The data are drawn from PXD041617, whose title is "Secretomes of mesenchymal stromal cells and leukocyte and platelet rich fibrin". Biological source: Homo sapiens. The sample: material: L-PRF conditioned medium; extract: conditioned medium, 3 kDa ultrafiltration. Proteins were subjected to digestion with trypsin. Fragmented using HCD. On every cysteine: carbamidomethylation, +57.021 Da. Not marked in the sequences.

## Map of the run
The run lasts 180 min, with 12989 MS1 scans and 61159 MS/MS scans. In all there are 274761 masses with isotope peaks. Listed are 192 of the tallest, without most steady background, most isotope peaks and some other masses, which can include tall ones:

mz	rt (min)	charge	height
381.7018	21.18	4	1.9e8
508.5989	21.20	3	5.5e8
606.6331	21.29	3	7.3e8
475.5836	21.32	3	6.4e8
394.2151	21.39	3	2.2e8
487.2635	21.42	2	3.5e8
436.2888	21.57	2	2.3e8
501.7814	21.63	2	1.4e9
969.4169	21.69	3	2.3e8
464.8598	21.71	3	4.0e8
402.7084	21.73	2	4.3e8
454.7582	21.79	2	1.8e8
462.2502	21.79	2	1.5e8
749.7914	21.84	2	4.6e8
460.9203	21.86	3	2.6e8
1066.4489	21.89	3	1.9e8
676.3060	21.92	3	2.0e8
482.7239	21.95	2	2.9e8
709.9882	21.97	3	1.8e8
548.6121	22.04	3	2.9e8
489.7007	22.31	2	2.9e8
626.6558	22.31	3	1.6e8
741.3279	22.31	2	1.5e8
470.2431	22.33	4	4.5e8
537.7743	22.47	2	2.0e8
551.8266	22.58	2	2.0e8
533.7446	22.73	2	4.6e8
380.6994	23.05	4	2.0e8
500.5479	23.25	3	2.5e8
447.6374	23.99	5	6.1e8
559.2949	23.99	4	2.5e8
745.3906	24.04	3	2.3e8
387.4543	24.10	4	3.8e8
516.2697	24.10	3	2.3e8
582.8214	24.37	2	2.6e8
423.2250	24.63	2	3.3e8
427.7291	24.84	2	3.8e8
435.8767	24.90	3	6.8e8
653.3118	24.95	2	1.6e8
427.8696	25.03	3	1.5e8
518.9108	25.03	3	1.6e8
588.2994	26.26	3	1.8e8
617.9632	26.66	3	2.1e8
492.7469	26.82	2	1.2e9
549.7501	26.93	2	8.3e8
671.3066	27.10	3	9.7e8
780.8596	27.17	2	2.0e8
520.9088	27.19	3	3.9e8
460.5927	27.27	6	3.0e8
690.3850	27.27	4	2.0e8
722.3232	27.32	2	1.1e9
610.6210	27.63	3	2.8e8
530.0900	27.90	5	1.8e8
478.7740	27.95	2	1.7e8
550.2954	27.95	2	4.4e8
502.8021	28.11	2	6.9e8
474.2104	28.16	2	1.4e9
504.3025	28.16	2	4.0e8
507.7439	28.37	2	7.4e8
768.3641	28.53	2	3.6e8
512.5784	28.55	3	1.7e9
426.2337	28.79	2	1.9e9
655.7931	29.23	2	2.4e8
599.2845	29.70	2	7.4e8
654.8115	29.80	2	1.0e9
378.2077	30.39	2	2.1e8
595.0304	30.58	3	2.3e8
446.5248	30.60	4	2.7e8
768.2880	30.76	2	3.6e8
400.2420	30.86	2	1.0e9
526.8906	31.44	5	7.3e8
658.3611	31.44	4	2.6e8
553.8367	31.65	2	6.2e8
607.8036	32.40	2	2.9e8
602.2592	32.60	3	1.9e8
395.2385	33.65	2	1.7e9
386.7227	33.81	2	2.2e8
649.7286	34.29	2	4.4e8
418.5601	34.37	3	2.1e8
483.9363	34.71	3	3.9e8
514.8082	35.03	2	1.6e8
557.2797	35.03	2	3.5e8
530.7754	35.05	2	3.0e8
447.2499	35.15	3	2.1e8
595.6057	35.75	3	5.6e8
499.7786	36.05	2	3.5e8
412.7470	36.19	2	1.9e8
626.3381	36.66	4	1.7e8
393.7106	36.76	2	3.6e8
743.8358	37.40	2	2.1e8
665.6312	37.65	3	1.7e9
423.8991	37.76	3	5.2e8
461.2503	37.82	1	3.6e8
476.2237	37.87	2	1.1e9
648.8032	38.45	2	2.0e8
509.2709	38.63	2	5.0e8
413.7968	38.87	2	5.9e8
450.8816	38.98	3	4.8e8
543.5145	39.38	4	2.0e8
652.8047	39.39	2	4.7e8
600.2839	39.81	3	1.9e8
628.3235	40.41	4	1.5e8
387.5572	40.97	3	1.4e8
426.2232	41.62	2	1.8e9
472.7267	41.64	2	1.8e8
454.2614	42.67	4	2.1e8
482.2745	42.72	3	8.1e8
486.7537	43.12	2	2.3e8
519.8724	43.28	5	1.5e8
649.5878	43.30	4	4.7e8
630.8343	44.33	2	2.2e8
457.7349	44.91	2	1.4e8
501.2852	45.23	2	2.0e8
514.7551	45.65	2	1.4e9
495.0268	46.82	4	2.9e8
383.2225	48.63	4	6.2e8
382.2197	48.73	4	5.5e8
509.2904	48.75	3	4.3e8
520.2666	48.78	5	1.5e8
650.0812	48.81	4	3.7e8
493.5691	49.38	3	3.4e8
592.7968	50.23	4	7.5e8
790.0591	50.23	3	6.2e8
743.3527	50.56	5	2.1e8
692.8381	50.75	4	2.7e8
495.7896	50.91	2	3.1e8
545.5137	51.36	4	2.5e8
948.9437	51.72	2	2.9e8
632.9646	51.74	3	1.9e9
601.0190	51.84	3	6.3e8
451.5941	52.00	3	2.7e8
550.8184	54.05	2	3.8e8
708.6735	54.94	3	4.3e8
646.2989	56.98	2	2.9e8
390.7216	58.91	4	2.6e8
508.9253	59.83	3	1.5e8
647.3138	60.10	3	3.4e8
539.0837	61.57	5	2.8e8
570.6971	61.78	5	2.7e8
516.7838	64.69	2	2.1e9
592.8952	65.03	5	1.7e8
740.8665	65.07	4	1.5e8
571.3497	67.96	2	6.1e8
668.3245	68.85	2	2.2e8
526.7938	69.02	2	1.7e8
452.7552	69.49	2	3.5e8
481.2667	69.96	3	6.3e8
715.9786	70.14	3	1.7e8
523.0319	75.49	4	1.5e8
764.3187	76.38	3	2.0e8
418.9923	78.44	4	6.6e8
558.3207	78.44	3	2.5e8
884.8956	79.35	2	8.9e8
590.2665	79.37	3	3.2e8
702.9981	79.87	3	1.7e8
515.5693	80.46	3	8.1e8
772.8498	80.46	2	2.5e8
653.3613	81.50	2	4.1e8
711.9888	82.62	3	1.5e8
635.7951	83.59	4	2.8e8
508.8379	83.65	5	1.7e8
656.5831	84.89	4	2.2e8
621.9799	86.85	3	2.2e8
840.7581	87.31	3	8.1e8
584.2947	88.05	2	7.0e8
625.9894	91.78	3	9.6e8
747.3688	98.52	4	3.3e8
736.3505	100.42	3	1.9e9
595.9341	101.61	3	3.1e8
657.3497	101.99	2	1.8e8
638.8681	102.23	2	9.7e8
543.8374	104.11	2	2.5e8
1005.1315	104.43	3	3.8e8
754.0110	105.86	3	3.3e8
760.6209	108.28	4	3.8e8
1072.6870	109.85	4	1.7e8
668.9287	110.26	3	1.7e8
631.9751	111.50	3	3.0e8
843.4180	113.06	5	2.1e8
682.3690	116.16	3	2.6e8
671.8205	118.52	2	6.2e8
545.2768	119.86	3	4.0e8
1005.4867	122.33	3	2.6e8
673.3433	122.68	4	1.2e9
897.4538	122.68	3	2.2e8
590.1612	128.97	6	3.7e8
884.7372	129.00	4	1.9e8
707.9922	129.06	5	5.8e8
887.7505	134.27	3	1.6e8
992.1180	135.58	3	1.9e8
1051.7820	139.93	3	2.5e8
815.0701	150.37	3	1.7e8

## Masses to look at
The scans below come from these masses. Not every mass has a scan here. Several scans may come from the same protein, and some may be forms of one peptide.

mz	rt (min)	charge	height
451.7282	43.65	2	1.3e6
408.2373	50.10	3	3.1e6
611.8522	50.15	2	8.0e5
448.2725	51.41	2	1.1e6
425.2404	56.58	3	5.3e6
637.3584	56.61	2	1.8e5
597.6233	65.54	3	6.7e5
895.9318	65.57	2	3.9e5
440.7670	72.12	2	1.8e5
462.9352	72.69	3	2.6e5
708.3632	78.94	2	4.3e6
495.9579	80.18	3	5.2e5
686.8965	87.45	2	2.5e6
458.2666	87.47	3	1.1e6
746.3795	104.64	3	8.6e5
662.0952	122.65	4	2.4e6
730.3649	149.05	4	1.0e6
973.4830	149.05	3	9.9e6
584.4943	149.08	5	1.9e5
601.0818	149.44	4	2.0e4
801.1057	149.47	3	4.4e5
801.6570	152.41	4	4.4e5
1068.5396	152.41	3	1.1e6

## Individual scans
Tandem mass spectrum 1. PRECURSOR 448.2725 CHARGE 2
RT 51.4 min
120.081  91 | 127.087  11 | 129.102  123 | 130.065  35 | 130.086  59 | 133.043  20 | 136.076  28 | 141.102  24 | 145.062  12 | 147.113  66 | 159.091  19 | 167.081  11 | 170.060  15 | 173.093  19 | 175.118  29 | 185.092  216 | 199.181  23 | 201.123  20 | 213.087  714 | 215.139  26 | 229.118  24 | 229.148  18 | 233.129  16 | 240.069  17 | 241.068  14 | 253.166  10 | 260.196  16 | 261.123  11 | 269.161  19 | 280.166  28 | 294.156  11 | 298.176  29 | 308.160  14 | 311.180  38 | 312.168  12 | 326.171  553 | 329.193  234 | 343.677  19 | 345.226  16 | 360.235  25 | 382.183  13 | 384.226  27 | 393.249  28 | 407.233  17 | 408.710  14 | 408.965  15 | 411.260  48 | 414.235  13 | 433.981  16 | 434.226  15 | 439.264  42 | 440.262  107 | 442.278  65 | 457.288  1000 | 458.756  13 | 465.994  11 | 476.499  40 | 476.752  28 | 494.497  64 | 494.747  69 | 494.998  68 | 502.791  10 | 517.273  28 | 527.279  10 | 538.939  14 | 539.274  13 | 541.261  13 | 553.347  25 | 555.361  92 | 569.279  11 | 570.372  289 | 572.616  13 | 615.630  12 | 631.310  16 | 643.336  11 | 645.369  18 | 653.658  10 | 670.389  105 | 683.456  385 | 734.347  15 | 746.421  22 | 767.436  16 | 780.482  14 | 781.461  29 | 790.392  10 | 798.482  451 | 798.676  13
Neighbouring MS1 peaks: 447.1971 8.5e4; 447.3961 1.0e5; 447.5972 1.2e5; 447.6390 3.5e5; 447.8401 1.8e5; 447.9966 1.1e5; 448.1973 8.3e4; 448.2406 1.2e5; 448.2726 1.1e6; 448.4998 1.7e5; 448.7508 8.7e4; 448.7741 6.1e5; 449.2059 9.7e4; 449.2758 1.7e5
Fragment ions: {"y1 +K": 147.113, "y3 +GR": 360.235, "y4 +P": 457.288, "y4²⁺": 229.148, "y5 +L": 570.372, "y6 +L": 683.456, "y7 +D": 798.482, "b2 +PD": 213.087, "b3 +L": 326.171, "y1-H2O": 129.102, "y1-NH3": 130.086, "y4-NH3": 440.262, "y5-NH3": 553.347, "y7-NH3": 781.461, "b3-H2O": 308.160, "a2": 185.092, "a3": 298.176, "internal-DL-CO": 201.123, "internal-DL": 229.118, "internal-PGR": 311.180}
Candidate sequences:
* PDLLPGRK | firm
From: Fibronectin (FN1, P02751)

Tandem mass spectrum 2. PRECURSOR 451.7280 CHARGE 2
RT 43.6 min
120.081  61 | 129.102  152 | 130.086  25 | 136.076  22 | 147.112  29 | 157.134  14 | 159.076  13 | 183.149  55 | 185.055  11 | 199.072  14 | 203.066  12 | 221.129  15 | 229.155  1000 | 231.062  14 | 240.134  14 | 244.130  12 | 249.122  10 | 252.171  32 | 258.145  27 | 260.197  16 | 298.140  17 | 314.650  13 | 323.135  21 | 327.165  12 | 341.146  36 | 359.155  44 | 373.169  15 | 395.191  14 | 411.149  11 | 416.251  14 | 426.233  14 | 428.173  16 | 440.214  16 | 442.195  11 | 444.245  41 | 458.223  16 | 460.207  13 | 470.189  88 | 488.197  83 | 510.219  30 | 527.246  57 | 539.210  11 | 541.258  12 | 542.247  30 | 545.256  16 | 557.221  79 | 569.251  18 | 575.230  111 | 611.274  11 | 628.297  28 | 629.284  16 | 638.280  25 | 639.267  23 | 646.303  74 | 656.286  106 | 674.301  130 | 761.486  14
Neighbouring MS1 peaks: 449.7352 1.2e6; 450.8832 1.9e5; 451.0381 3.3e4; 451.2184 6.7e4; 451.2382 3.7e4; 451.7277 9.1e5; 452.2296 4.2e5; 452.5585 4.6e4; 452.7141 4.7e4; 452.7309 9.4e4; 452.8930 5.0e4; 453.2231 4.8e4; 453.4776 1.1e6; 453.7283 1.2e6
Fragment ions: {"y2 +PI": 229.155, "b2 +DD": 231.062, "b3 +K": 359.155, "b4 +E": 488.197, "b5 +S": 575.230, "b6 +V": 674.301, "b3-H2O": 341.146, "b4-H2O": 470.189, "b5-H2O": 557.221, "b6-H2O": 656.286, "a2": 203.066, "a4": 460.207, "a6": 646.303, "internal-KE-H2O": 240.134, "internal-DK": 244.130, "internal-KE": 258.145, "internal-DKE": 373.169, "internal-KESV": 444.245}
Candidate sequences:
* DDKESVPI | firm
From: Fibronectin (FN1, P02751)

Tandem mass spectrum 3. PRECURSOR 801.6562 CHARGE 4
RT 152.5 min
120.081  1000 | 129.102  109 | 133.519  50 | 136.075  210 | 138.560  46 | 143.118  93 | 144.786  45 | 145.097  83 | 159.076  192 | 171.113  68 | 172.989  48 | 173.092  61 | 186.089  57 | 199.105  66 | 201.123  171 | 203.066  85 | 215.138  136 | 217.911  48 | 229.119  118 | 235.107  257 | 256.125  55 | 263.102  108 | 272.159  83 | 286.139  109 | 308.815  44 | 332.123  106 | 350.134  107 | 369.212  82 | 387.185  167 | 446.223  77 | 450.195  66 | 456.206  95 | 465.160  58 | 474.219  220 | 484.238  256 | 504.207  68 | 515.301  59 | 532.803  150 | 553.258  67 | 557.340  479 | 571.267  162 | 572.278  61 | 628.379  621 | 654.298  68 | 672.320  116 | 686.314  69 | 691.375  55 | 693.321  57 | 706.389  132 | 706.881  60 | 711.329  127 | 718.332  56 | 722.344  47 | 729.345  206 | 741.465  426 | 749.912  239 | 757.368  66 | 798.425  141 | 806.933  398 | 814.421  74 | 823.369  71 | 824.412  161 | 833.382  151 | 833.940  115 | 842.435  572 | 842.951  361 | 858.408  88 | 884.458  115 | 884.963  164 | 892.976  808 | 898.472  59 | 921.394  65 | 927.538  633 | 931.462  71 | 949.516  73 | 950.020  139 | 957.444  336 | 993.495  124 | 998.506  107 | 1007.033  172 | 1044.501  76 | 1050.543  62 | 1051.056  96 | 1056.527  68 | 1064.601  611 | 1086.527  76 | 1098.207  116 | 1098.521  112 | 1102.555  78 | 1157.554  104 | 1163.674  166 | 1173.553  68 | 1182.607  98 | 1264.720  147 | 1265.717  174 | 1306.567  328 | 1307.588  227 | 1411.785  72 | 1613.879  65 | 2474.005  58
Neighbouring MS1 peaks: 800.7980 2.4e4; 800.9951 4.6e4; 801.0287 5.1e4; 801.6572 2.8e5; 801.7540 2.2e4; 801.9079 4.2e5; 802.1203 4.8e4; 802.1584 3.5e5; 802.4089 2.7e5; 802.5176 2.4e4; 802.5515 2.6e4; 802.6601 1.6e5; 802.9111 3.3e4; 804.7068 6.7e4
Fragment ions: {"y5": 557.340, "y6 +A": 628.379, "y7 +I": 741.465, "y8 +W": 927.538, "y9 +H": 1064.601, "y9²⁺": 532.803, "y10 +V": 1163.674, "y11 +T": 1264.720, "y12 +F": 1411.785, "y12²⁺": 706.389, "y13²⁺ +S": 749.912, "y14²⁺ +N": 806.933, "y16²⁺ +TA": 892.976, "y17²⁺ +I": 949.516, "y18²⁺ +D": 1007.033, "y19²⁺ +S": 1050.543, "b2 +TG": 159.076, "b3 +L": 272.159, "b4 +D": 387.185, "b5 +S": 474.219, "b6 +P": 571.267, "b7 +T": 672.320, "b8 +G": 729.345, "b9 +I": 842.435, "b10 +D": 957.444, "b13 +FSD": 1306.567, "y2-H2O": 215.138, "y14-NH3²⁺": 798.425, "y15-NH3²⁺": 833.940, "y16-NH3²⁺": 884.458, "y18-NH3²⁺": 998.506, "b5-H2O": 456.206, "b6-H2O": 553.258, "b7-H2O": 654.298, "b8-H2O": 711.329, "b9-H2O": 824.412, "b11-H2O": 1086.527, "b12-H2O": 1173.553, "a5": 446.223, "internal-GL-CO": 143.118, "internal-TA-CO": 145.097, "internal-GL": 171.113, "internal-TA": 173.092, "internal-AN": 186.089, "internal-TV": 201.123, "internal-DS": 203.066, "internal-LD": 229.119, "internal-FS": 235.107, "internal-DF": 263.102, "internal-GLD": 286.139, "internal-DFS-H2O": 332.123, "internal-DFS": 350.134, "internal-PTGI": 369.212, "internal-NSFT": 450.195, "internal-DFSD": 465.160, "internal-PTGID": 484.238, "imm. F": 120.081, "y16-NH3²⁺ iso1": 884.963, "y17²⁺ iso1": 950.020, "y11 iso1": 1265.717}
Candidate sequences:
* TGLDSPTGIDFSDITANSFTVHWIAPRATI | firm
From: Fibronectin (FN1, P02751)

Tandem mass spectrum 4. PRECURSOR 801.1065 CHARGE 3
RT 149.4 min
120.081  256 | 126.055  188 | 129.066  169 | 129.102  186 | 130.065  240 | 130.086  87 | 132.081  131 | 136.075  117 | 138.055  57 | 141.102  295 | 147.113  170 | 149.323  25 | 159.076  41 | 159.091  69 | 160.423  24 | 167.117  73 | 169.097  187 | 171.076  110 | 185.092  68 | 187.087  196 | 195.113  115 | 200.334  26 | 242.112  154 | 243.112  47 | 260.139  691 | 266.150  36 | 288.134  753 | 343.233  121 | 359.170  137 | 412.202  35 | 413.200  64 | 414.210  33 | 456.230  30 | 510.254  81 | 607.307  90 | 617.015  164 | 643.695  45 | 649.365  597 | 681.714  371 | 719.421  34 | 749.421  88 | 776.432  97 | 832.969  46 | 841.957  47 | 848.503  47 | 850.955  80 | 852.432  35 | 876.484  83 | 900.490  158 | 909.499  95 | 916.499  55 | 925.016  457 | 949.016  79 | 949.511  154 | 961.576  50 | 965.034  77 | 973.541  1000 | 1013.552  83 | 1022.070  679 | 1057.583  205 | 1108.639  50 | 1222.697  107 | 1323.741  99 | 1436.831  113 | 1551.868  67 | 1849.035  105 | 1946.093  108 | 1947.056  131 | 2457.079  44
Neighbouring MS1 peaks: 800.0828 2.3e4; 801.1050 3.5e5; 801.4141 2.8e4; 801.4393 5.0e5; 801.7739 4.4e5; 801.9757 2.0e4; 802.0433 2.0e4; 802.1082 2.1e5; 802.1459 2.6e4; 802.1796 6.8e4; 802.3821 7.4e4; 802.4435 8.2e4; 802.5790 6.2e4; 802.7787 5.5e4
Fragment ions: {"y1 +K": 147.113, "y3 +PV": 343.233, "y6 +RYS": 749.421, "y7 +V": 848.503, "y8 +L": 961.576, "y9 +F": 1108.639, "y10 +N": 1222.697, "y11 +T": 1323.741, "y12 +L": 1436.831, "y13 +D": 1551.868, "y13²⁺": 776.432, "y14²⁺ +I": 832.969, "y15²⁺ +S": 876.484, "y16 +P": 1849.035, "y16²⁺": 925.016, "y17 +P": 1946.093, "y17²⁺": 973.541, "y18²⁺ +P": 1022.070, "y18³⁺": 681.714, "y19²⁺ +A": 1057.583, "b2 +TW": 288.134, "b3 +A": 359.170, "b4 +P": 456.230, "y1-H2O": 129.102, "y1-NH3": 130.086, "y16-NH3²⁺": 916.499, "y17-NH3²⁺": 965.034, "y18-NH3²⁺": 1013.552, "a2": 260.139, "internal-AP-CO": 141.102, "internal-PP-CO": 167.117, "internal-AP": 169.097, "internal-PS": 185.092, "internal-PP": 195.113, "internal-APP": 266.150, "internal-PSID": 413.200, "internal-PPSID": 510.254, "internal-PPPSID": 607.307, "imm. F": 120.081, "imm. Y": 136.075, "imm. W": 159.091}
Candidate sequences:
* TWAPPPSIDLTNFLVRYSPVK | firm
From: Fibronectin (FN1, P02751)

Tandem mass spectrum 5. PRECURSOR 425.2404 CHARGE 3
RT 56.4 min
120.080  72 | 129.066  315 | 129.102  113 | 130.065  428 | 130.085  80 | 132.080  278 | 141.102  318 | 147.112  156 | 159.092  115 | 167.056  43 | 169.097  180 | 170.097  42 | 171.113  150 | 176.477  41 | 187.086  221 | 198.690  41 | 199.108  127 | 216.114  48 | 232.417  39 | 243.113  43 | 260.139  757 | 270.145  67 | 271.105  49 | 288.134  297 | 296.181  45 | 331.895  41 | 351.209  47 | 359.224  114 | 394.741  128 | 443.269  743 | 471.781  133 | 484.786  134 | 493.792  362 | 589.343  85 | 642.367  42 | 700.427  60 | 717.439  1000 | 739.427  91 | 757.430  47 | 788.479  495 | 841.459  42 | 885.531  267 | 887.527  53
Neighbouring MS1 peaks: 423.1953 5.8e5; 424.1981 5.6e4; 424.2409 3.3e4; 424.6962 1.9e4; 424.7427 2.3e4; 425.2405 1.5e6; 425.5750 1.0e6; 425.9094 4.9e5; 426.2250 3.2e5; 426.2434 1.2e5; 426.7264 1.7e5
Fragment ions: {"y1 +K": 147.112, "y6": 717.439, "y6²⁺": 359.224, "y7 +A": 788.479, "y7²⁺": 394.741, "y8 +P": 885.531, "y8²⁺": 443.269, "y9²⁺ +T": 493.792, "b2 +TW": 288.134, "y1-H2O": 129.102, "y1-NH3": 130.085, "y9-H2O²⁺": 484.786, "a2": 260.139, "internal-PA-CO": 141.102, "internal-PA": 169.097, "internal-IG": 171.113, "internal-TP": 199.108, "internal-TPA": 270.145, "imm. F": 120.080, "imm. W": 159.092}
Candidate sequences:
* TWTPAPRIGFK | firm
From: Fibronectin (FN1, P02751)

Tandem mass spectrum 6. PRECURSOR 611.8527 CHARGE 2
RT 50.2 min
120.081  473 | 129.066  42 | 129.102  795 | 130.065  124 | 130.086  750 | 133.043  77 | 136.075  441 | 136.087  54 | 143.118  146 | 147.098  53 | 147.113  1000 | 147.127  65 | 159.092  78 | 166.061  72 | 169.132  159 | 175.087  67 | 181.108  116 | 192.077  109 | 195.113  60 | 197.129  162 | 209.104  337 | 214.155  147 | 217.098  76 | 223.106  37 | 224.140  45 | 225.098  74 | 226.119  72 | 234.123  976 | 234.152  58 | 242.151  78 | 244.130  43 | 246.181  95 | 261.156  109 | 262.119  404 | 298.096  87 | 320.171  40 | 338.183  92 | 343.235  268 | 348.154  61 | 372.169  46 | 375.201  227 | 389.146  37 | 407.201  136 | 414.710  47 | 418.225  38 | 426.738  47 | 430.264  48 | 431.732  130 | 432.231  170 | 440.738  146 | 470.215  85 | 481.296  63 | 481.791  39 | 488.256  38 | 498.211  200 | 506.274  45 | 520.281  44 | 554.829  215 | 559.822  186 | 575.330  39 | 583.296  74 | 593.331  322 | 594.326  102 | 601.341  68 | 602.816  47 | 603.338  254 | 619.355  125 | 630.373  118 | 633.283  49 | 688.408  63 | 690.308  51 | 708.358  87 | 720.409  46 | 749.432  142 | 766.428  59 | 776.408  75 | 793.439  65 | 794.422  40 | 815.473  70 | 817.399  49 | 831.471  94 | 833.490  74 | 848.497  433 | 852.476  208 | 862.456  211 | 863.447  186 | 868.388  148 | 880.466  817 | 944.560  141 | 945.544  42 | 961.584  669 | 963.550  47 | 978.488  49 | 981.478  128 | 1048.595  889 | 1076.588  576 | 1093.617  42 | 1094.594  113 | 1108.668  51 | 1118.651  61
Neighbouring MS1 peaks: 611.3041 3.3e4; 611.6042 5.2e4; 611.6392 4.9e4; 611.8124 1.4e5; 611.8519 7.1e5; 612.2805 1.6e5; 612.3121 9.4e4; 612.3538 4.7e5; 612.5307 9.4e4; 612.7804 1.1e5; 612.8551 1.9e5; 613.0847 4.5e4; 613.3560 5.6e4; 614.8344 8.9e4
Relative to scan 4, this peptide measures about 1178.61 Da lighter. Shared peaks include that scan's y1, y3, y6, y7 and y8.
Fragment ions: {"y1 +K": 147.113, "y2 +V": 246.181, "y3 +P": 343.235, "y4 +S": 430.264, "y5 +Y": 593.331, "y6 +R": 749.432, "y7 +V": 848.497, "y8 +L": 961.584, "y8²⁺": 481.296, "y9²⁺ +F": 554.829, "b2 +NF": 262.119, "b3 +L": 375.201, "b5 +VR": 630.373, "b6 +Y": 793.439, "b7 +S": 880.466, "b7²⁺": 440.738, "b9 +PV": 1076.588, "y1-H2O": 129.102, "y1-NH3": 130.086, "y7-NH3": 831.471, "y8-NH3": 944.560, "b6-NH3": 776.408, "b7-H2O": 862.456, "b7-NH3": 863.447, "b7-H2O²⁺": 431.732, "a2": 234.123, "a7": 852.476, "a9": 1048.595, "precursor-NH3²⁺": 603.338, "internal-PV-CO": 169.132, "internal-PV": 197.129, "internal-RY": 320.171, "internal-YSP": 348.154, "internal-RYS": 407.201, "internal-VRYS": 506.274, "imm. F": 120.081, "imm. Y": 136.075}
Candidate sequences:
* NFLVRYSPVK | firm
From: Fibronectin (FN1, P02751)

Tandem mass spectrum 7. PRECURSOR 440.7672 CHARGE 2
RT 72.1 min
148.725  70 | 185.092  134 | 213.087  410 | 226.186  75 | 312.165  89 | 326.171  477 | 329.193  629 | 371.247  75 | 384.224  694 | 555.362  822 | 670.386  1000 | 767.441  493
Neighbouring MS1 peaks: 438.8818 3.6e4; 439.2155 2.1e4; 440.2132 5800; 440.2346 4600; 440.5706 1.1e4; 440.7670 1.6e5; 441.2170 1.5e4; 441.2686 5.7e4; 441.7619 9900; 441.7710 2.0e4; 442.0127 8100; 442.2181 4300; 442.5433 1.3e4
Fragment ions: {"y3 +PGR": 329.193, "y5 +LL": 555.362, "y6 +D": 670.386, "y7 +P": 767.441, "y7²⁺": 384.224, "b3 +IPD": 326.171, "y3-NH3": 312.165, "internal-PD-CO": 185.092, "internal-PD": 213.087}
Candidate sequences:
* IPDLLPGR | firm
From: Fibronectin (FN1, P02751)

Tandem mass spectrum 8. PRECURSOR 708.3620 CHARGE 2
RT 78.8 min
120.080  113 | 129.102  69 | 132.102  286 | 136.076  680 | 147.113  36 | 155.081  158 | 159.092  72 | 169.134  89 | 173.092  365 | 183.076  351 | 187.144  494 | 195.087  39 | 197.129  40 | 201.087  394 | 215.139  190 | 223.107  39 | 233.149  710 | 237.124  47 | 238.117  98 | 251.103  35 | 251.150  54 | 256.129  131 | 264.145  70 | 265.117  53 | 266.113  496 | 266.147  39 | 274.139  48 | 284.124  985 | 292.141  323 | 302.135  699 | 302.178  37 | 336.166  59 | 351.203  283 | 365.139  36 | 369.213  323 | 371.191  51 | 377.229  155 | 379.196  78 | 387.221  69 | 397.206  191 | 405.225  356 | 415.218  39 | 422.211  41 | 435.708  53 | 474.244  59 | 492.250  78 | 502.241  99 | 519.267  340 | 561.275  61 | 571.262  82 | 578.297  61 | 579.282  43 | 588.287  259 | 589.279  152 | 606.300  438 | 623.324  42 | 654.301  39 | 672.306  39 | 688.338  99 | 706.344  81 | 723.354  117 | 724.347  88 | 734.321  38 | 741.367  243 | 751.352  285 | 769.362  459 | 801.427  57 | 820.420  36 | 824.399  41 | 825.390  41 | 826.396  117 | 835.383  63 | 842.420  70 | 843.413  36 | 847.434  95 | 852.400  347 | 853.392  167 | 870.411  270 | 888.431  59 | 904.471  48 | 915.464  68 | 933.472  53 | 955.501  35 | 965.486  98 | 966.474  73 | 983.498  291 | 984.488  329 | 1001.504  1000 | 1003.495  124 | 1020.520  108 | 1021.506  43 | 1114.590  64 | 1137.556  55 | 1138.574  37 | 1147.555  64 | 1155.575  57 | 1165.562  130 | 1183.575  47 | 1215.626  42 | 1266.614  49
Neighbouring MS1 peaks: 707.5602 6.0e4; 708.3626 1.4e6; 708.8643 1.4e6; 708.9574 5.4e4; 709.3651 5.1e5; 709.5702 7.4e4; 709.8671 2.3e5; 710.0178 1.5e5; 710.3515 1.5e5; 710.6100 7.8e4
Fragment ions: {"y1 +I": 132.102, "y2 +T": 233.149, "y7": 847.434, "y9 +PG": 1001.504, "y10 +I": 1114.590, "y11 +T": 1215.626, "b2 +EA": 201.087, "b3 +T": 302.135, "b4 +I": 415.218, "b7 +PGH": 706.344, "b9 +LN": 933.472, "b10 +S": 1020.520, "b11 +Y": 1183.575, "y2-H2O": 215.139, "y5-H2O": 579.282, "y9-H2O": 983.498, "y9-NH3": 984.488, "y9-H2O²⁺": 492.250, "b2-H2O": 183.076, "b3-H2O": 284.124, "b4-H2O": 397.206, "b7-H2O": 688.338, "b8-H2O": 801.427, "b9-H2O": 915.464, "b10-NH3": 1003.495, "b10-NH3²⁺": 502.241, "b11-H2O": 1165.562, "b12-H2O": 1266.614, "a2": 173.092, "a3": 274.139, "a4": 387.221, "a11": 1155.575, "internal-PG": 155.081, "internal-GH": 195.087, "internal-SY-CO": 223.107, "internal-YT-CO": 237.124, "internal-SY": 251.103, "internal-HL": 251.150, "internal-YT": 265.117, "internal-PGH": 292.141, "internal-TIPG": 369.213, "internal-IPGH": 405.225, "internal-PGHLN": 519.267, "internal-PGHLNS": 606.300, "imm. Y": 136.076}
Candidate sequences:
* EATIPGHLNSYTI | firm
From: Fibronectin (FN1, P02751)

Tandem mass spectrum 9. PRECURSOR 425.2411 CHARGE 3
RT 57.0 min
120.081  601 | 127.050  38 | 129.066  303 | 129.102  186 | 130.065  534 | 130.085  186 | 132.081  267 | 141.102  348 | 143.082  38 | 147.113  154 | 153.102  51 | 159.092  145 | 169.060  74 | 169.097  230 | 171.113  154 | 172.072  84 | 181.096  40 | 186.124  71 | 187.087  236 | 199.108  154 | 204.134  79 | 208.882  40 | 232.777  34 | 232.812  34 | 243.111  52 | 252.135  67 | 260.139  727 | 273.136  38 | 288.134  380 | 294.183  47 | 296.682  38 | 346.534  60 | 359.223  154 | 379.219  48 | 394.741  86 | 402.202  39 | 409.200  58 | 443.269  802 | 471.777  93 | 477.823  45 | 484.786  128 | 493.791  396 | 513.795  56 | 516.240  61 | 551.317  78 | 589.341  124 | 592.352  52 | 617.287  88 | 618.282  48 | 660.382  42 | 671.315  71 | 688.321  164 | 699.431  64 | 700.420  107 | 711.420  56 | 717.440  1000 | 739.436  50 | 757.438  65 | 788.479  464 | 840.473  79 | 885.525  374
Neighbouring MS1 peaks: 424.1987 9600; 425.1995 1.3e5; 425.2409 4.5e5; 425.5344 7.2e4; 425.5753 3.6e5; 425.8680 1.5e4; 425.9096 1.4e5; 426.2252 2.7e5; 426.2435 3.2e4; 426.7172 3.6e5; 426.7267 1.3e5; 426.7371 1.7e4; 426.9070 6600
The same precursor as scan 5. Shared peaks include scan 5's y1, y6, y6²⁺, y7, y7²⁺, y8, y8²⁺ and y9²⁺.
Fragment ions: {"y1 +K": 147.113, "y2 +F": 294.183, "y6": 717.440, "y6²⁺": 359.223, "y7 +A": 788.479, "y7²⁺": 394.741, "y8 +P": 885.525, "y8²⁺": 443.269, "y9²⁺ +T": 493.791, "b2 +TW": 288.134, "y1-H2O": 129.102, "y1-NH3": 130.085, "y6-NH3": 700.420, "y9-H2O²⁺": 484.786, "a2": 260.139, "internal-PA-CO": 141.102, "internal-PA": 169.097, "internal-IG": 171.113, "internal-TP-H2O": 181.096, "internal-TP": 199.108, "internal-PAPRIG": 592.352, "imm. F": 120.081, "imm. W": 159.092}
Candidate sequences:
* TWTPAPRIGFK | firm
From: Fibronectin (FN1, P02751)

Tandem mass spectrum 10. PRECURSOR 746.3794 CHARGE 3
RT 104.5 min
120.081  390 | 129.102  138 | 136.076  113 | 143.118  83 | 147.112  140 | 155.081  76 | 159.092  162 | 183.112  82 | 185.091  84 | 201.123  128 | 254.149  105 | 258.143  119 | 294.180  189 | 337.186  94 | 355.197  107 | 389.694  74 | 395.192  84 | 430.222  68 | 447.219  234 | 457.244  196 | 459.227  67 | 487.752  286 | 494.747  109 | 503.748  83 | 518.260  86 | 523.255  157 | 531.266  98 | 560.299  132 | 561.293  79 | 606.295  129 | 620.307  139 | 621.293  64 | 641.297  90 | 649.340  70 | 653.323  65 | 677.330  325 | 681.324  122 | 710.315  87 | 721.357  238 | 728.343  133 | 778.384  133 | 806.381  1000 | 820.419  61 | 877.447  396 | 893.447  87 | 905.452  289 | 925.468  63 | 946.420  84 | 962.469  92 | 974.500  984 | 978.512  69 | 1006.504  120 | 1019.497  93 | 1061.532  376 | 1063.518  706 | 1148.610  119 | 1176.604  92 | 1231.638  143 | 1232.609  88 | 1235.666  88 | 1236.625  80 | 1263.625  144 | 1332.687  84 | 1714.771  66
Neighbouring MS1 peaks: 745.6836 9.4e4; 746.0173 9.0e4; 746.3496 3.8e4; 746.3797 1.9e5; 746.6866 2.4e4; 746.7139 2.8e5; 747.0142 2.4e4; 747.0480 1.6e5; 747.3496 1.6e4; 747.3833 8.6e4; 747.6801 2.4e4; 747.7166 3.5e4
Fragment ions: {"y1 +K": 147.112, "y2 +F": 294.180, "y3 +Y": 457.244, "y4 +Y": 620.307, "y5 +T": 721.357, "y6 +V": 820.419, "y7 +G": 877.447, "y8 +P": 974.500, "y8²⁺": 487.752, "y9 +S": 1061.532, "y9²⁺": 531.266, "y11 +GL": 1231.638, "y12 +T": 1332.687, "b4": 459.227, "b5 +F": 606.295, "b6 +A": 677.330, "b7 +E": 806.381, "b8 +V": 905.452, "b9 +T": 1006.504, "b9²⁺": 503.748, "b10 +G": 1063.518, "b11 +L": 1176.604, "b12 +S": 1263.625, "y1-H2O": 129.102, "y7-H2O²⁺": 430.222, "b9-H2O²⁺": 494.747, "b10-H2O²⁺": 523.255, "a6": 649.340, "a7": 778.384, "a11": 1148.610, "internal-PG": 155.081, "internal-VT-H2O": 183.112, "internal-SP": 185.091, "internal-VT": 201.123, "internal-PGV": 254.149, "internal-VTG": 258.143, "internal-GLSP": 355.197, "internal-PGVTY": 518.260, "internal-PGVTYY": 681.324, "imm. F": 120.081, "imm. Y": 136.076}
Candidate sequences:
* SRNTFAEVTGLSPGVTYYFK | firm
From: Fibronectin (FN1, P02751)

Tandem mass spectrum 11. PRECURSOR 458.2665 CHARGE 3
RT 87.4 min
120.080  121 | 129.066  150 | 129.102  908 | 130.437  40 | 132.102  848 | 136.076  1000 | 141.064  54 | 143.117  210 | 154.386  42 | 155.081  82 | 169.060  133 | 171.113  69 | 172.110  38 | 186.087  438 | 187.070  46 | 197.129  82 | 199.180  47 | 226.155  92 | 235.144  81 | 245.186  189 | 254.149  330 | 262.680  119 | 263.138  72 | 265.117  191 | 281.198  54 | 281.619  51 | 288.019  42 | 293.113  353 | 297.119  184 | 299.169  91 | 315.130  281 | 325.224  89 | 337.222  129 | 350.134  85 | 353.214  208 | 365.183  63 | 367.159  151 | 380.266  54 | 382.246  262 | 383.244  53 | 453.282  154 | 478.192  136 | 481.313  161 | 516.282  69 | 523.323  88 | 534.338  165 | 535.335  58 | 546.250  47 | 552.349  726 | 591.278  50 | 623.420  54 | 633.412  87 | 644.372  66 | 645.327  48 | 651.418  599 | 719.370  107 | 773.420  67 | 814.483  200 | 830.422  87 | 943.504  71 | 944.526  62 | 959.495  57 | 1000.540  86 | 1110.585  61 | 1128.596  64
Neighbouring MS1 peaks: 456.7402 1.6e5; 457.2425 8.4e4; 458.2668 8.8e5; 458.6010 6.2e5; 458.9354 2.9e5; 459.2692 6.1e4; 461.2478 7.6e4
Fragment ions: {"y1 +I": 132.102, "y2 +L": 245.186, "b2 +GL": 171.113, "b5 +KPG": 453.282, "b6 +V": 552.349, "b7 +V": 651.418, "b8 +Y": 814.483, "b10 +EG": 1000.540, "b11 +Q": 1128.596, "b3-H2O": 281.198, "b6-H2O": 534.338, "b7-H2O": 633.412, "b11-H2O": 1110.585, "a2": 143.117, "a7": 623.420, "internal-PG": 155.081, "internal-EG-H2O": 169.060, "internal-GQ": 186.087, "internal-EG": 187.070, "internal-KP": 226.155, "internal-VY-CO": 235.144, "internal-PGV": 254.149, "internal-VY": 263.138, "internal-YE-CO": 265.117, "internal-YE": 293.113, "internal-EGQ-H2O": 297.119, "internal-GQL": 299.169, "internal-EGQ": 315.130, "internal-YEG": 350.134, "internal-KPGV": 382.246, "internal-YEGQ": 478.192, "internal-PGVVY": 516.282, "internal-PGVVYE": 645.327, "imm. Y": 136.076}
Candidate sequences:
* GLKPGVVYEGQLI | firm
From: Fibronectin (FN1, P02751)

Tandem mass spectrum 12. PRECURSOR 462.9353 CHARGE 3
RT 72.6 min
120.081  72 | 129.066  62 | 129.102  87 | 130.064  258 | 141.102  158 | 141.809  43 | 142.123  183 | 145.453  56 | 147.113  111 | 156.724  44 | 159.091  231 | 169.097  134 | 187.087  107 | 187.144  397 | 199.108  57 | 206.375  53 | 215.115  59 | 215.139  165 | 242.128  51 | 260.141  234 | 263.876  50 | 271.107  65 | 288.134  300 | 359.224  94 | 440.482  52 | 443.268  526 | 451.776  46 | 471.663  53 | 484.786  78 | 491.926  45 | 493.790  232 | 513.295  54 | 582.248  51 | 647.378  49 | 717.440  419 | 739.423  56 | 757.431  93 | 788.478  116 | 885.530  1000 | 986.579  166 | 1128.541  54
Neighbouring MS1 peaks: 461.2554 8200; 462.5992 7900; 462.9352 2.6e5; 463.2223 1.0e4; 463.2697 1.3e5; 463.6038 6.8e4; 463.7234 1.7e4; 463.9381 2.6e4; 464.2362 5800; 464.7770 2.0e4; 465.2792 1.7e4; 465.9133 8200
Compared with scan 9, this peptide measures about 113.08 Da heavier. Shared peaks include scan 9's y1, y6, y6²⁺, y7, y8, y8²⁺ and y9²⁺.
Fragment ions: {"y1 +K": 147.113, "y6": 717.440, "y6²⁺": 359.224, "y7 +A": 788.478, "y8 +P": 885.530, "y8²⁺": 443.268, "y9 +T": 986.579, "y9²⁺": 493.790, "b2 +IT": 215.139, "y1-H2O": 129.102, "y9-H2O²⁺": 484.786, "a2": 187.144, "internal-PA-CO": 141.102, "internal-PA": 169.097, "internal-TP": 199.108, "internal-TW-CO": 260.141, "internal-TW": 288.134, "imm. F": 120.081, "imm. W": 159.091}
Candidate sequences:
* ITWTPAPRIGFK | firm
From: Fibronectin (FN1, P02751)

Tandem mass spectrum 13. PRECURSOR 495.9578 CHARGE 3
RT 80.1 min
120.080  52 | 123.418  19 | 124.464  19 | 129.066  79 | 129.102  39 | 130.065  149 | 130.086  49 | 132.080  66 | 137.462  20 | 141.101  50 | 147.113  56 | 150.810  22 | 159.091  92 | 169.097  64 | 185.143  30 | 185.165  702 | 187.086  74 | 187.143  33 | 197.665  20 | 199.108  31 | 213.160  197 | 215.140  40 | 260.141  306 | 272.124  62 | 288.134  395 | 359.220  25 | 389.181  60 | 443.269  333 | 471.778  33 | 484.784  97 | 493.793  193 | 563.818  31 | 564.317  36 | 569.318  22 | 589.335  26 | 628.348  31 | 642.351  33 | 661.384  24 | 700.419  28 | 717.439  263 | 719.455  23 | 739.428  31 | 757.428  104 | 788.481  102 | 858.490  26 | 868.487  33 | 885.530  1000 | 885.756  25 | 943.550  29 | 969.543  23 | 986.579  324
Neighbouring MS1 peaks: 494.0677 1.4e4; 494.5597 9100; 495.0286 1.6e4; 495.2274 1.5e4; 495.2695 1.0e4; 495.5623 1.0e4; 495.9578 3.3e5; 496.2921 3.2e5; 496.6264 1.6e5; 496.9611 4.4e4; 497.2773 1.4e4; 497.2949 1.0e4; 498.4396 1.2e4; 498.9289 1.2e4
Relative to scan 12, the neutral mass is about 99.07 Da heavier. Shared peaks include scan 12's y1, y6, y6²⁺, y7, y8, y8²⁺, y9 and y9²⁺.
Fragment ions: {"y1 +K": 147.113, "y6": 717.439, "y6²⁺": 359.220, "y7 +A": 788.481, "y8 +P": 885.530, "y8²⁺": 443.269, "y9 +T": 986.579, "y9²⁺": 493.793, "b2 +VI": 213.160, "y1-H2O": 129.102, "y1-NH3": 130.086, "y6-NH3": 700.419, "y9-NH3": 969.543, "y9-H2O²⁺": 484.784, "y11-H2O²⁺": 628.348, "a2": 185.165, "internal-PA-CO": 141.101, "internal-PA": 169.097, "internal-IT-CO": 187.143, "internal-TP": 199.108, "internal-IT": 215.140, "internal-TW-CO": 260.141, "internal-TW": 288.134, "internal-TWT": 389.181, "imm. F": 120.080, "imm. W": 159.091}
Candidate sequences:
* VITWTPAPRIGFK | firm
From: Fibronectin (FN1, P02751)

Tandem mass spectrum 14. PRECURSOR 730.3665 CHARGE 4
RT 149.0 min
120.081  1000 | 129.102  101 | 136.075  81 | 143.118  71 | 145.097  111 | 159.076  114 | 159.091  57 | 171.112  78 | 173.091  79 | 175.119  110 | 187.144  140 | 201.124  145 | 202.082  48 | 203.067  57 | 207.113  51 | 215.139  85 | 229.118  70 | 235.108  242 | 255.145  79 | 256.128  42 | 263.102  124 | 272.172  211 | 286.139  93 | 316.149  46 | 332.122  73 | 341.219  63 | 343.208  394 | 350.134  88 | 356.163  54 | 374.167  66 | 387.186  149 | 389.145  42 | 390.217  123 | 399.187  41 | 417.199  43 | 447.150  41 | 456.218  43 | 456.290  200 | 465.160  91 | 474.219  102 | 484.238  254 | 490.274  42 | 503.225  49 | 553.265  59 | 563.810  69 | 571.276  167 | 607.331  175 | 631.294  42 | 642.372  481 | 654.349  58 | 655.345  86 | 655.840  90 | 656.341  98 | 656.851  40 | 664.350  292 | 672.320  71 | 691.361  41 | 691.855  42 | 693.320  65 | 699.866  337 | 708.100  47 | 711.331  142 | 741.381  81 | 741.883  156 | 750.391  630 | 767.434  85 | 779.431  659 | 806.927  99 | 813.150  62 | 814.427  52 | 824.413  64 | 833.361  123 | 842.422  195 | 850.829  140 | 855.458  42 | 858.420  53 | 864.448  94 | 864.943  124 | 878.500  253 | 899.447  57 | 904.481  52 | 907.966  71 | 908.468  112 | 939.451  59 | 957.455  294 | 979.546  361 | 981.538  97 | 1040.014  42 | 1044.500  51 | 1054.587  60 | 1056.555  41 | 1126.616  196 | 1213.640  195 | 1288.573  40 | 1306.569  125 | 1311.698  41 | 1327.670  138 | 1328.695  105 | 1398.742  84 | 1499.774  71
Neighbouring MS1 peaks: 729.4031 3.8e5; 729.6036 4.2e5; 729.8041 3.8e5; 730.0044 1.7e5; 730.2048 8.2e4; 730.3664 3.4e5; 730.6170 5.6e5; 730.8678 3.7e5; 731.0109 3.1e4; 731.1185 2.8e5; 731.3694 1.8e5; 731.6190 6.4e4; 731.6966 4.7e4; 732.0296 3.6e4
Against scan 3, this peptide measures about 285.16 Da lighter. The peaks in common include scan 3's b2, b4, b5, b6, b7, b9, b10 and b13. Moved by the same mass, divided by the ion's charge: that scan's y8 to 642.372 (y5 here), y9 to 779.431 (y6 here), y9²⁺ to 390.217 (y6²⁺ here), y10 to 878.500 (y7 here), y11 to 979.546 (y8 here).
Fragment ions: {"y1 +R": 175.119, "y2 +P": 272.172, "y3 +A": 343.208, "y4 +I": 456.290, "y5 +W": 642.372, "y6 +H": 779.431, "y6²⁺": 390.217, "y7 +V": 878.500, "y8 +T": 979.546, "y8²⁺": 490.274, "y9 +F": 1126.616, "y9²⁺": 563.810, "y10 +S": 1213.640, "y10²⁺": 607.331, "y11 +N": 1327.670, "y11²⁺": 664.350, "y12 +A": 1398.742, "y12²⁺": 699.866, "y13 +T": 1499.774, "y13²⁺": 750.391, "y14²⁺ +I": 806.927, "y15²⁺ +D": 864.448, "y16²⁺ +S": 907.966, "b2 +TG": 159.076, "b4 +LD": 387.186, "b5 +S": 474.219, "b6 +P": 571.276, "b7 +T": 672.320, "b9 +GI": 842.422, "b10 +D": 957.455, "b13 +FSD": 1306.569, "y2-NH3": 255.145, "y11-H2O²⁺": 655.345, "y11-NH3²⁺": 655.840, "y12-NH3²⁺": 691.361, "y13-H2O²⁺": 741.381, "y13-NH3²⁺": 741.883, "y16-NH3²⁺": 899.447, "b6-H2O": 553.265, "b8-H2O": 711.331, "b9-H2O": 824.413, "b10-H2O": 939.451, "b13-H2O": 1288.573, "a9": 814.427, "internal-GL-CO": 143.118, "internal-TA-CO": 145.097, "internal-GL": 171.112, "internal-TA": 173.091, "internal-IT-CO": 187.144, "internal-TV": 201.124, "internal-NS": 202.082, "internal-DS": 203.067, "internal-FS-CO": 207.113, "internal-IT": 215.139, "internal-LD": 229.118, "internal-FS": 235.108, "internal-PTG": 256.128, "internal-DF": 263.102, "internal-GLD": 286.139, "internal-LDS": 316.149, "internal-DFS-H2O": 332.122, "internal-DFS": 350.134, "internal-TANS": 374.167, "internal-SDIT": 417.199, "internal-DFSD": 465.160, "internal-PTGID": 484.238, "imm. F": 120.081, "imm. W": 159.091, "y11-NH3²⁺ iso1": 656.341, "y15²⁺ iso1": 864.943, "y16²⁺ iso1": 908.468}
Candidate sequences:
* TGLDSPTGIDFSDITANSFTVHWIAPR | firm
From: Fibronectin (FN1, P02751)

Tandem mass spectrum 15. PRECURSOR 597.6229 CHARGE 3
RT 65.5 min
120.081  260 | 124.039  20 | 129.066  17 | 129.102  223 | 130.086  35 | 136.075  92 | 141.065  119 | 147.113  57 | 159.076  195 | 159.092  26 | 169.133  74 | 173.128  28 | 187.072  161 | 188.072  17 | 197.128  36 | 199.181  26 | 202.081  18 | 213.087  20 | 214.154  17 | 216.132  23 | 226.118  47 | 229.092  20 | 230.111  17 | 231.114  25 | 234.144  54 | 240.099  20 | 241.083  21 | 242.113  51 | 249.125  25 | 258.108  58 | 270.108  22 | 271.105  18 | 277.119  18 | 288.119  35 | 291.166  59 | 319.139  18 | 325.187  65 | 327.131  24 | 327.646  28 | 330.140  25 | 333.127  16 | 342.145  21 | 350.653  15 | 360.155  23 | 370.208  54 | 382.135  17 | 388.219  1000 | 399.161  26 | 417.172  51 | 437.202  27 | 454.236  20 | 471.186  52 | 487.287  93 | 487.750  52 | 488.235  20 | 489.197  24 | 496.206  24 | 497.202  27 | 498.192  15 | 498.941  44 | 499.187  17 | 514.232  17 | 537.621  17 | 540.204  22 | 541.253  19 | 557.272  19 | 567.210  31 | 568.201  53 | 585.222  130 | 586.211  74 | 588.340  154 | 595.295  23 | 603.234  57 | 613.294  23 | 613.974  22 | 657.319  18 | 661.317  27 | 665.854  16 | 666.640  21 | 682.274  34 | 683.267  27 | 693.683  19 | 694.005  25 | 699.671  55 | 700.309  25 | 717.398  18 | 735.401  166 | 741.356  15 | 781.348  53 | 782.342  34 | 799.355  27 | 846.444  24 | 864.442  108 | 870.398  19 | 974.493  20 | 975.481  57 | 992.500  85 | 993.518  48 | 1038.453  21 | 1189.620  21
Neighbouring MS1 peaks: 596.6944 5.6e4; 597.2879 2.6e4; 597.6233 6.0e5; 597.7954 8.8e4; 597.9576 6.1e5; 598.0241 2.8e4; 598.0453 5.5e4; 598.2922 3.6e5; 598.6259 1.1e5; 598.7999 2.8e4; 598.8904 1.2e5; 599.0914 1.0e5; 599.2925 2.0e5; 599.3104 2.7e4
Fragment ions: {"y1 +K": 147.113, "y2 +S": 234.144, "y3 +G": 291.166, "y4 +P": 388.219, "y5 +V": 487.287, "y6 +T": 588.340, "y7 +F": 735.401, "y8 +E": 864.442, "y9 +Q": 992.500, "b2 +GE": 187.072, "b3 +T": 288.119, "b7": 603.234, "b9 +PV": 799.355, "y1-H2O": 129.102, "y1-NH3": 130.086, "y2-H2O": 216.132, "y4-H2O": 370.208, "y7-H2O": 717.398, "y8-H2O": 846.444, "y9-H2O": 974.493, "y9-NH3": 975.481, "y9-H2O²⁺": 487.750, "y9-NH3²⁺": 488.235, "b3-H2O": 270.108, "b4-H2O": 327.131, "b6-H2O": 498.192, "b7-H2O": 585.222, "b7-NH3": 586.211, "b8-H2O": 682.274, "b8-NH3": 683.267, "b9-H2O": 781.348, "b11-H2O": 1038.453, "a2": 159.076, "internal-PV-CO": 169.133, "internal-PV": 197.128, "internal-NS": 202.081, "internal-GGN": 229.092, "internal-QE-CO": 230.111, "internal-QE-H2O": 240.099, "internal-PGS": 242.113, "internal-QE": 258.108, "internal-EF": 277.119, "internal-PVQ": 325.187, "internal-TGGN": 330.140, "imm. F": 120.081, "b2 iso1": 188.072}
Candidate sequences:
* GETGGNSPVQEFTVPGSK | firm
From: Fibronectin (FN1, P02751)

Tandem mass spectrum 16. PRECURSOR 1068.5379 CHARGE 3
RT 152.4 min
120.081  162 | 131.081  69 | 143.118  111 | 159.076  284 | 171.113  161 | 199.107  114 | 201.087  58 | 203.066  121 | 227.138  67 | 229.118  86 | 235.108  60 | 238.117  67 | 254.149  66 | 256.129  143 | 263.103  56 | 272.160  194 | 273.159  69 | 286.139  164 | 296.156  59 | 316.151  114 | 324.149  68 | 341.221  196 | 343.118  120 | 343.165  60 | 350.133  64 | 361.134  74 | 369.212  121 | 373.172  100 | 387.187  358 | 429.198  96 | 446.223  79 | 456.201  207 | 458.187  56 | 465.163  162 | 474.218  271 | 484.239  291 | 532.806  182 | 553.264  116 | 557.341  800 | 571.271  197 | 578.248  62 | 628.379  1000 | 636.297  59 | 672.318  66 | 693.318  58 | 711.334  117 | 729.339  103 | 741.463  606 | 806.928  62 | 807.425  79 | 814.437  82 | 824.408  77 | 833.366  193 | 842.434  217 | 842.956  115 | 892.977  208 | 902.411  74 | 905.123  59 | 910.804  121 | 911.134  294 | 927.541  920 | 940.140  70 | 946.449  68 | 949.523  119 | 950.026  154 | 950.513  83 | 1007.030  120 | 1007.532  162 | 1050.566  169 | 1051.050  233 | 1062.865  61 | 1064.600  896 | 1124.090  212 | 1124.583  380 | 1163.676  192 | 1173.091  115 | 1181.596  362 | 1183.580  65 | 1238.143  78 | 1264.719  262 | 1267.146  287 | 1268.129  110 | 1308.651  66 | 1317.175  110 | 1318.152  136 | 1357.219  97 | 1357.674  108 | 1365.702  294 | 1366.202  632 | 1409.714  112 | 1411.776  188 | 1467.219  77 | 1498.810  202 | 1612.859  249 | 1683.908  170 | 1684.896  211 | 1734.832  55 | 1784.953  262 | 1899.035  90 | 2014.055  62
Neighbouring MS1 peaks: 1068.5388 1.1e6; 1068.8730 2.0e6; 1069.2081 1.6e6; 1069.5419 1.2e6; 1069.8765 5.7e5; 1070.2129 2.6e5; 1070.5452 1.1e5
Same neutral mass as scan 3, at another charge and at about the same time. Shared peaks include that scan's y10, y11, y12, y14²⁺, y16²⁺, y17²⁺, y18²⁺ and y19²⁺.
Fragment ions: {"y5": 557.341, "y6 +A": 628.379, "y7 +I": 741.463, "y8 +W": 927.541, "y9 +H": 1064.600, "y9²⁺": 532.806, "y10 +V": 1163.676, "y11 +T": 1264.719, "y12 +F": 1411.776, "y13 +S": 1498.810, "y14 +N": 1612.859, "y14²⁺": 806.928, "y15 +A": 1683.908, "y16 +T": 1784.953, "y16²⁺": 892.977, "y17²⁺ +I": 949.523, "y18²⁺ +D": 1007.030, "y19²⁺ +S": 1050.566, "y20²⁺ +F": 1124.090, "y21²⁺ +D": 1181.596, "y22²⁺ +I": 1238.143, "y24²⁺ +TG": 1317.175, "y25²⁺ +P": 1365.702, "b2 +TG": 159.076, "b3 +L": 272.160, "b4 +D": 387.187, "b5 +S": 474.218, "b6 +P": 571.271, "b7 +T": 672.318, "b8 +G": 729.339, "b9 +I": 842.434, "y21-NH3²⁺": 1173.091, "y24-NH3²⁺": 1308.651, "b3-H2O": 254.149, "b5-H2O": 456.201, "b6-H2O": 553.264, "b8-H2O": 711.334, "b9-H2O": 824.408, "a2": 131.081, "a5": 446.223, "precursor-NH3³⁺": 1062.865, "internal-GL-CO": 143.118, "internal-GL": 171.113, "internal-PT": 199.107, "internal-DS": 203.066, "internal-LD": 229.118, "internal-FS": 235.108, "internal-PTG-H2O": 238.117, "internal-PTG": 256.129, "internal-DF": 263.103, "internal-GLD": 286.139, "internal-LDS": 316.151, "internal-DFS": 350.133, "internal-PTGI": 369.212, "internal-GLDS": 373.172, "internal-DFSD": 465.163, "internal-PTGID": 484.239, "imm. F": 120.081, "y14²⁺ iso1": 807.425, "y17²⁺ iso1": 950.026, "y18²⁺ iso1": 1007.532, "y20²⁺ iso1": 1124.583, "y25²⁺ iso1": 1366.202}
Candidate sequences:
* TGLDSPTGIDFSDITANSFTVHWIAPRATI | firm
From: Fibronectin (FN1, P02751)

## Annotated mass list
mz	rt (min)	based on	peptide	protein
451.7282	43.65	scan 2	DDKESVPI	FN1
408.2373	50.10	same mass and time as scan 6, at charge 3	NFLVRYSPVK	FN1
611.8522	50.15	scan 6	NFLVRYSPVK	FN1
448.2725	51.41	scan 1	PDLLPGRK	FN1
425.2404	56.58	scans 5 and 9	TWTPAPRIGFK	FN1
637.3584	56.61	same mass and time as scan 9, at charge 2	TWTPAPRIGFK	FN1
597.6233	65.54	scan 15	GETGGNSPVQEFTVPGSK	FN1
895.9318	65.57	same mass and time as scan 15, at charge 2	GETGGNSPVQEFTVPGSK	FN1
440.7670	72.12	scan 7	IPDLLPGR	FN1
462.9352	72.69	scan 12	ITWTPAPRIGFK	FN1
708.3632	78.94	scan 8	EATIPGHLNSYTI	FN1
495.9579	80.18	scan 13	VITWTPAPRIGFK	FN1
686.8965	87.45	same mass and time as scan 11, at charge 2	GLKPGVVYEGQLI	FN1
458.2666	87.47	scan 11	GLKPGVVYEGQLI	FN1
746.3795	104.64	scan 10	SRNTFAEVTGLSPGVTYYFK	FN1
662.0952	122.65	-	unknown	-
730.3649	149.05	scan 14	TGLDSPTGIDFSDITANSFTVHWIAPR	FN1
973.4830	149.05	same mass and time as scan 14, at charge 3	TGLDSPTGIDFSDITANSFTVHWIAPR	FN1
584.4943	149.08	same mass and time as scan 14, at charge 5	TGLDSPTGIDFSDITANSFTVHWIAPR	FN1
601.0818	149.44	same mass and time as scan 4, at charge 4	TWAPPPSIDLTNFLVRYSPVK	FN1
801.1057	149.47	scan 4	TWAPPPSIDLTNFLVRYSPVK	FN1
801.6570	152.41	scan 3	TGLDSPTGIDFSDITANSFTVHWIAPRATI	FN1
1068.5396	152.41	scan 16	TGLDSPTGIDFSDITANSFTVHWIAPRATI	FN1

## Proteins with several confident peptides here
- Scans 1, 2, 3, 4, 5, 6, 7, 8, 9, 10, 11, 12, 13, 14, 15 and 16: 14 peptides of Fibronectin (FN1, P02751). These scans cover residues 656-668, 670-682, 777-785, 957-976, 1104-1116, 1252-1259, 1377-1397, 1447-1476 and 1574-1591 of its 2477 residues.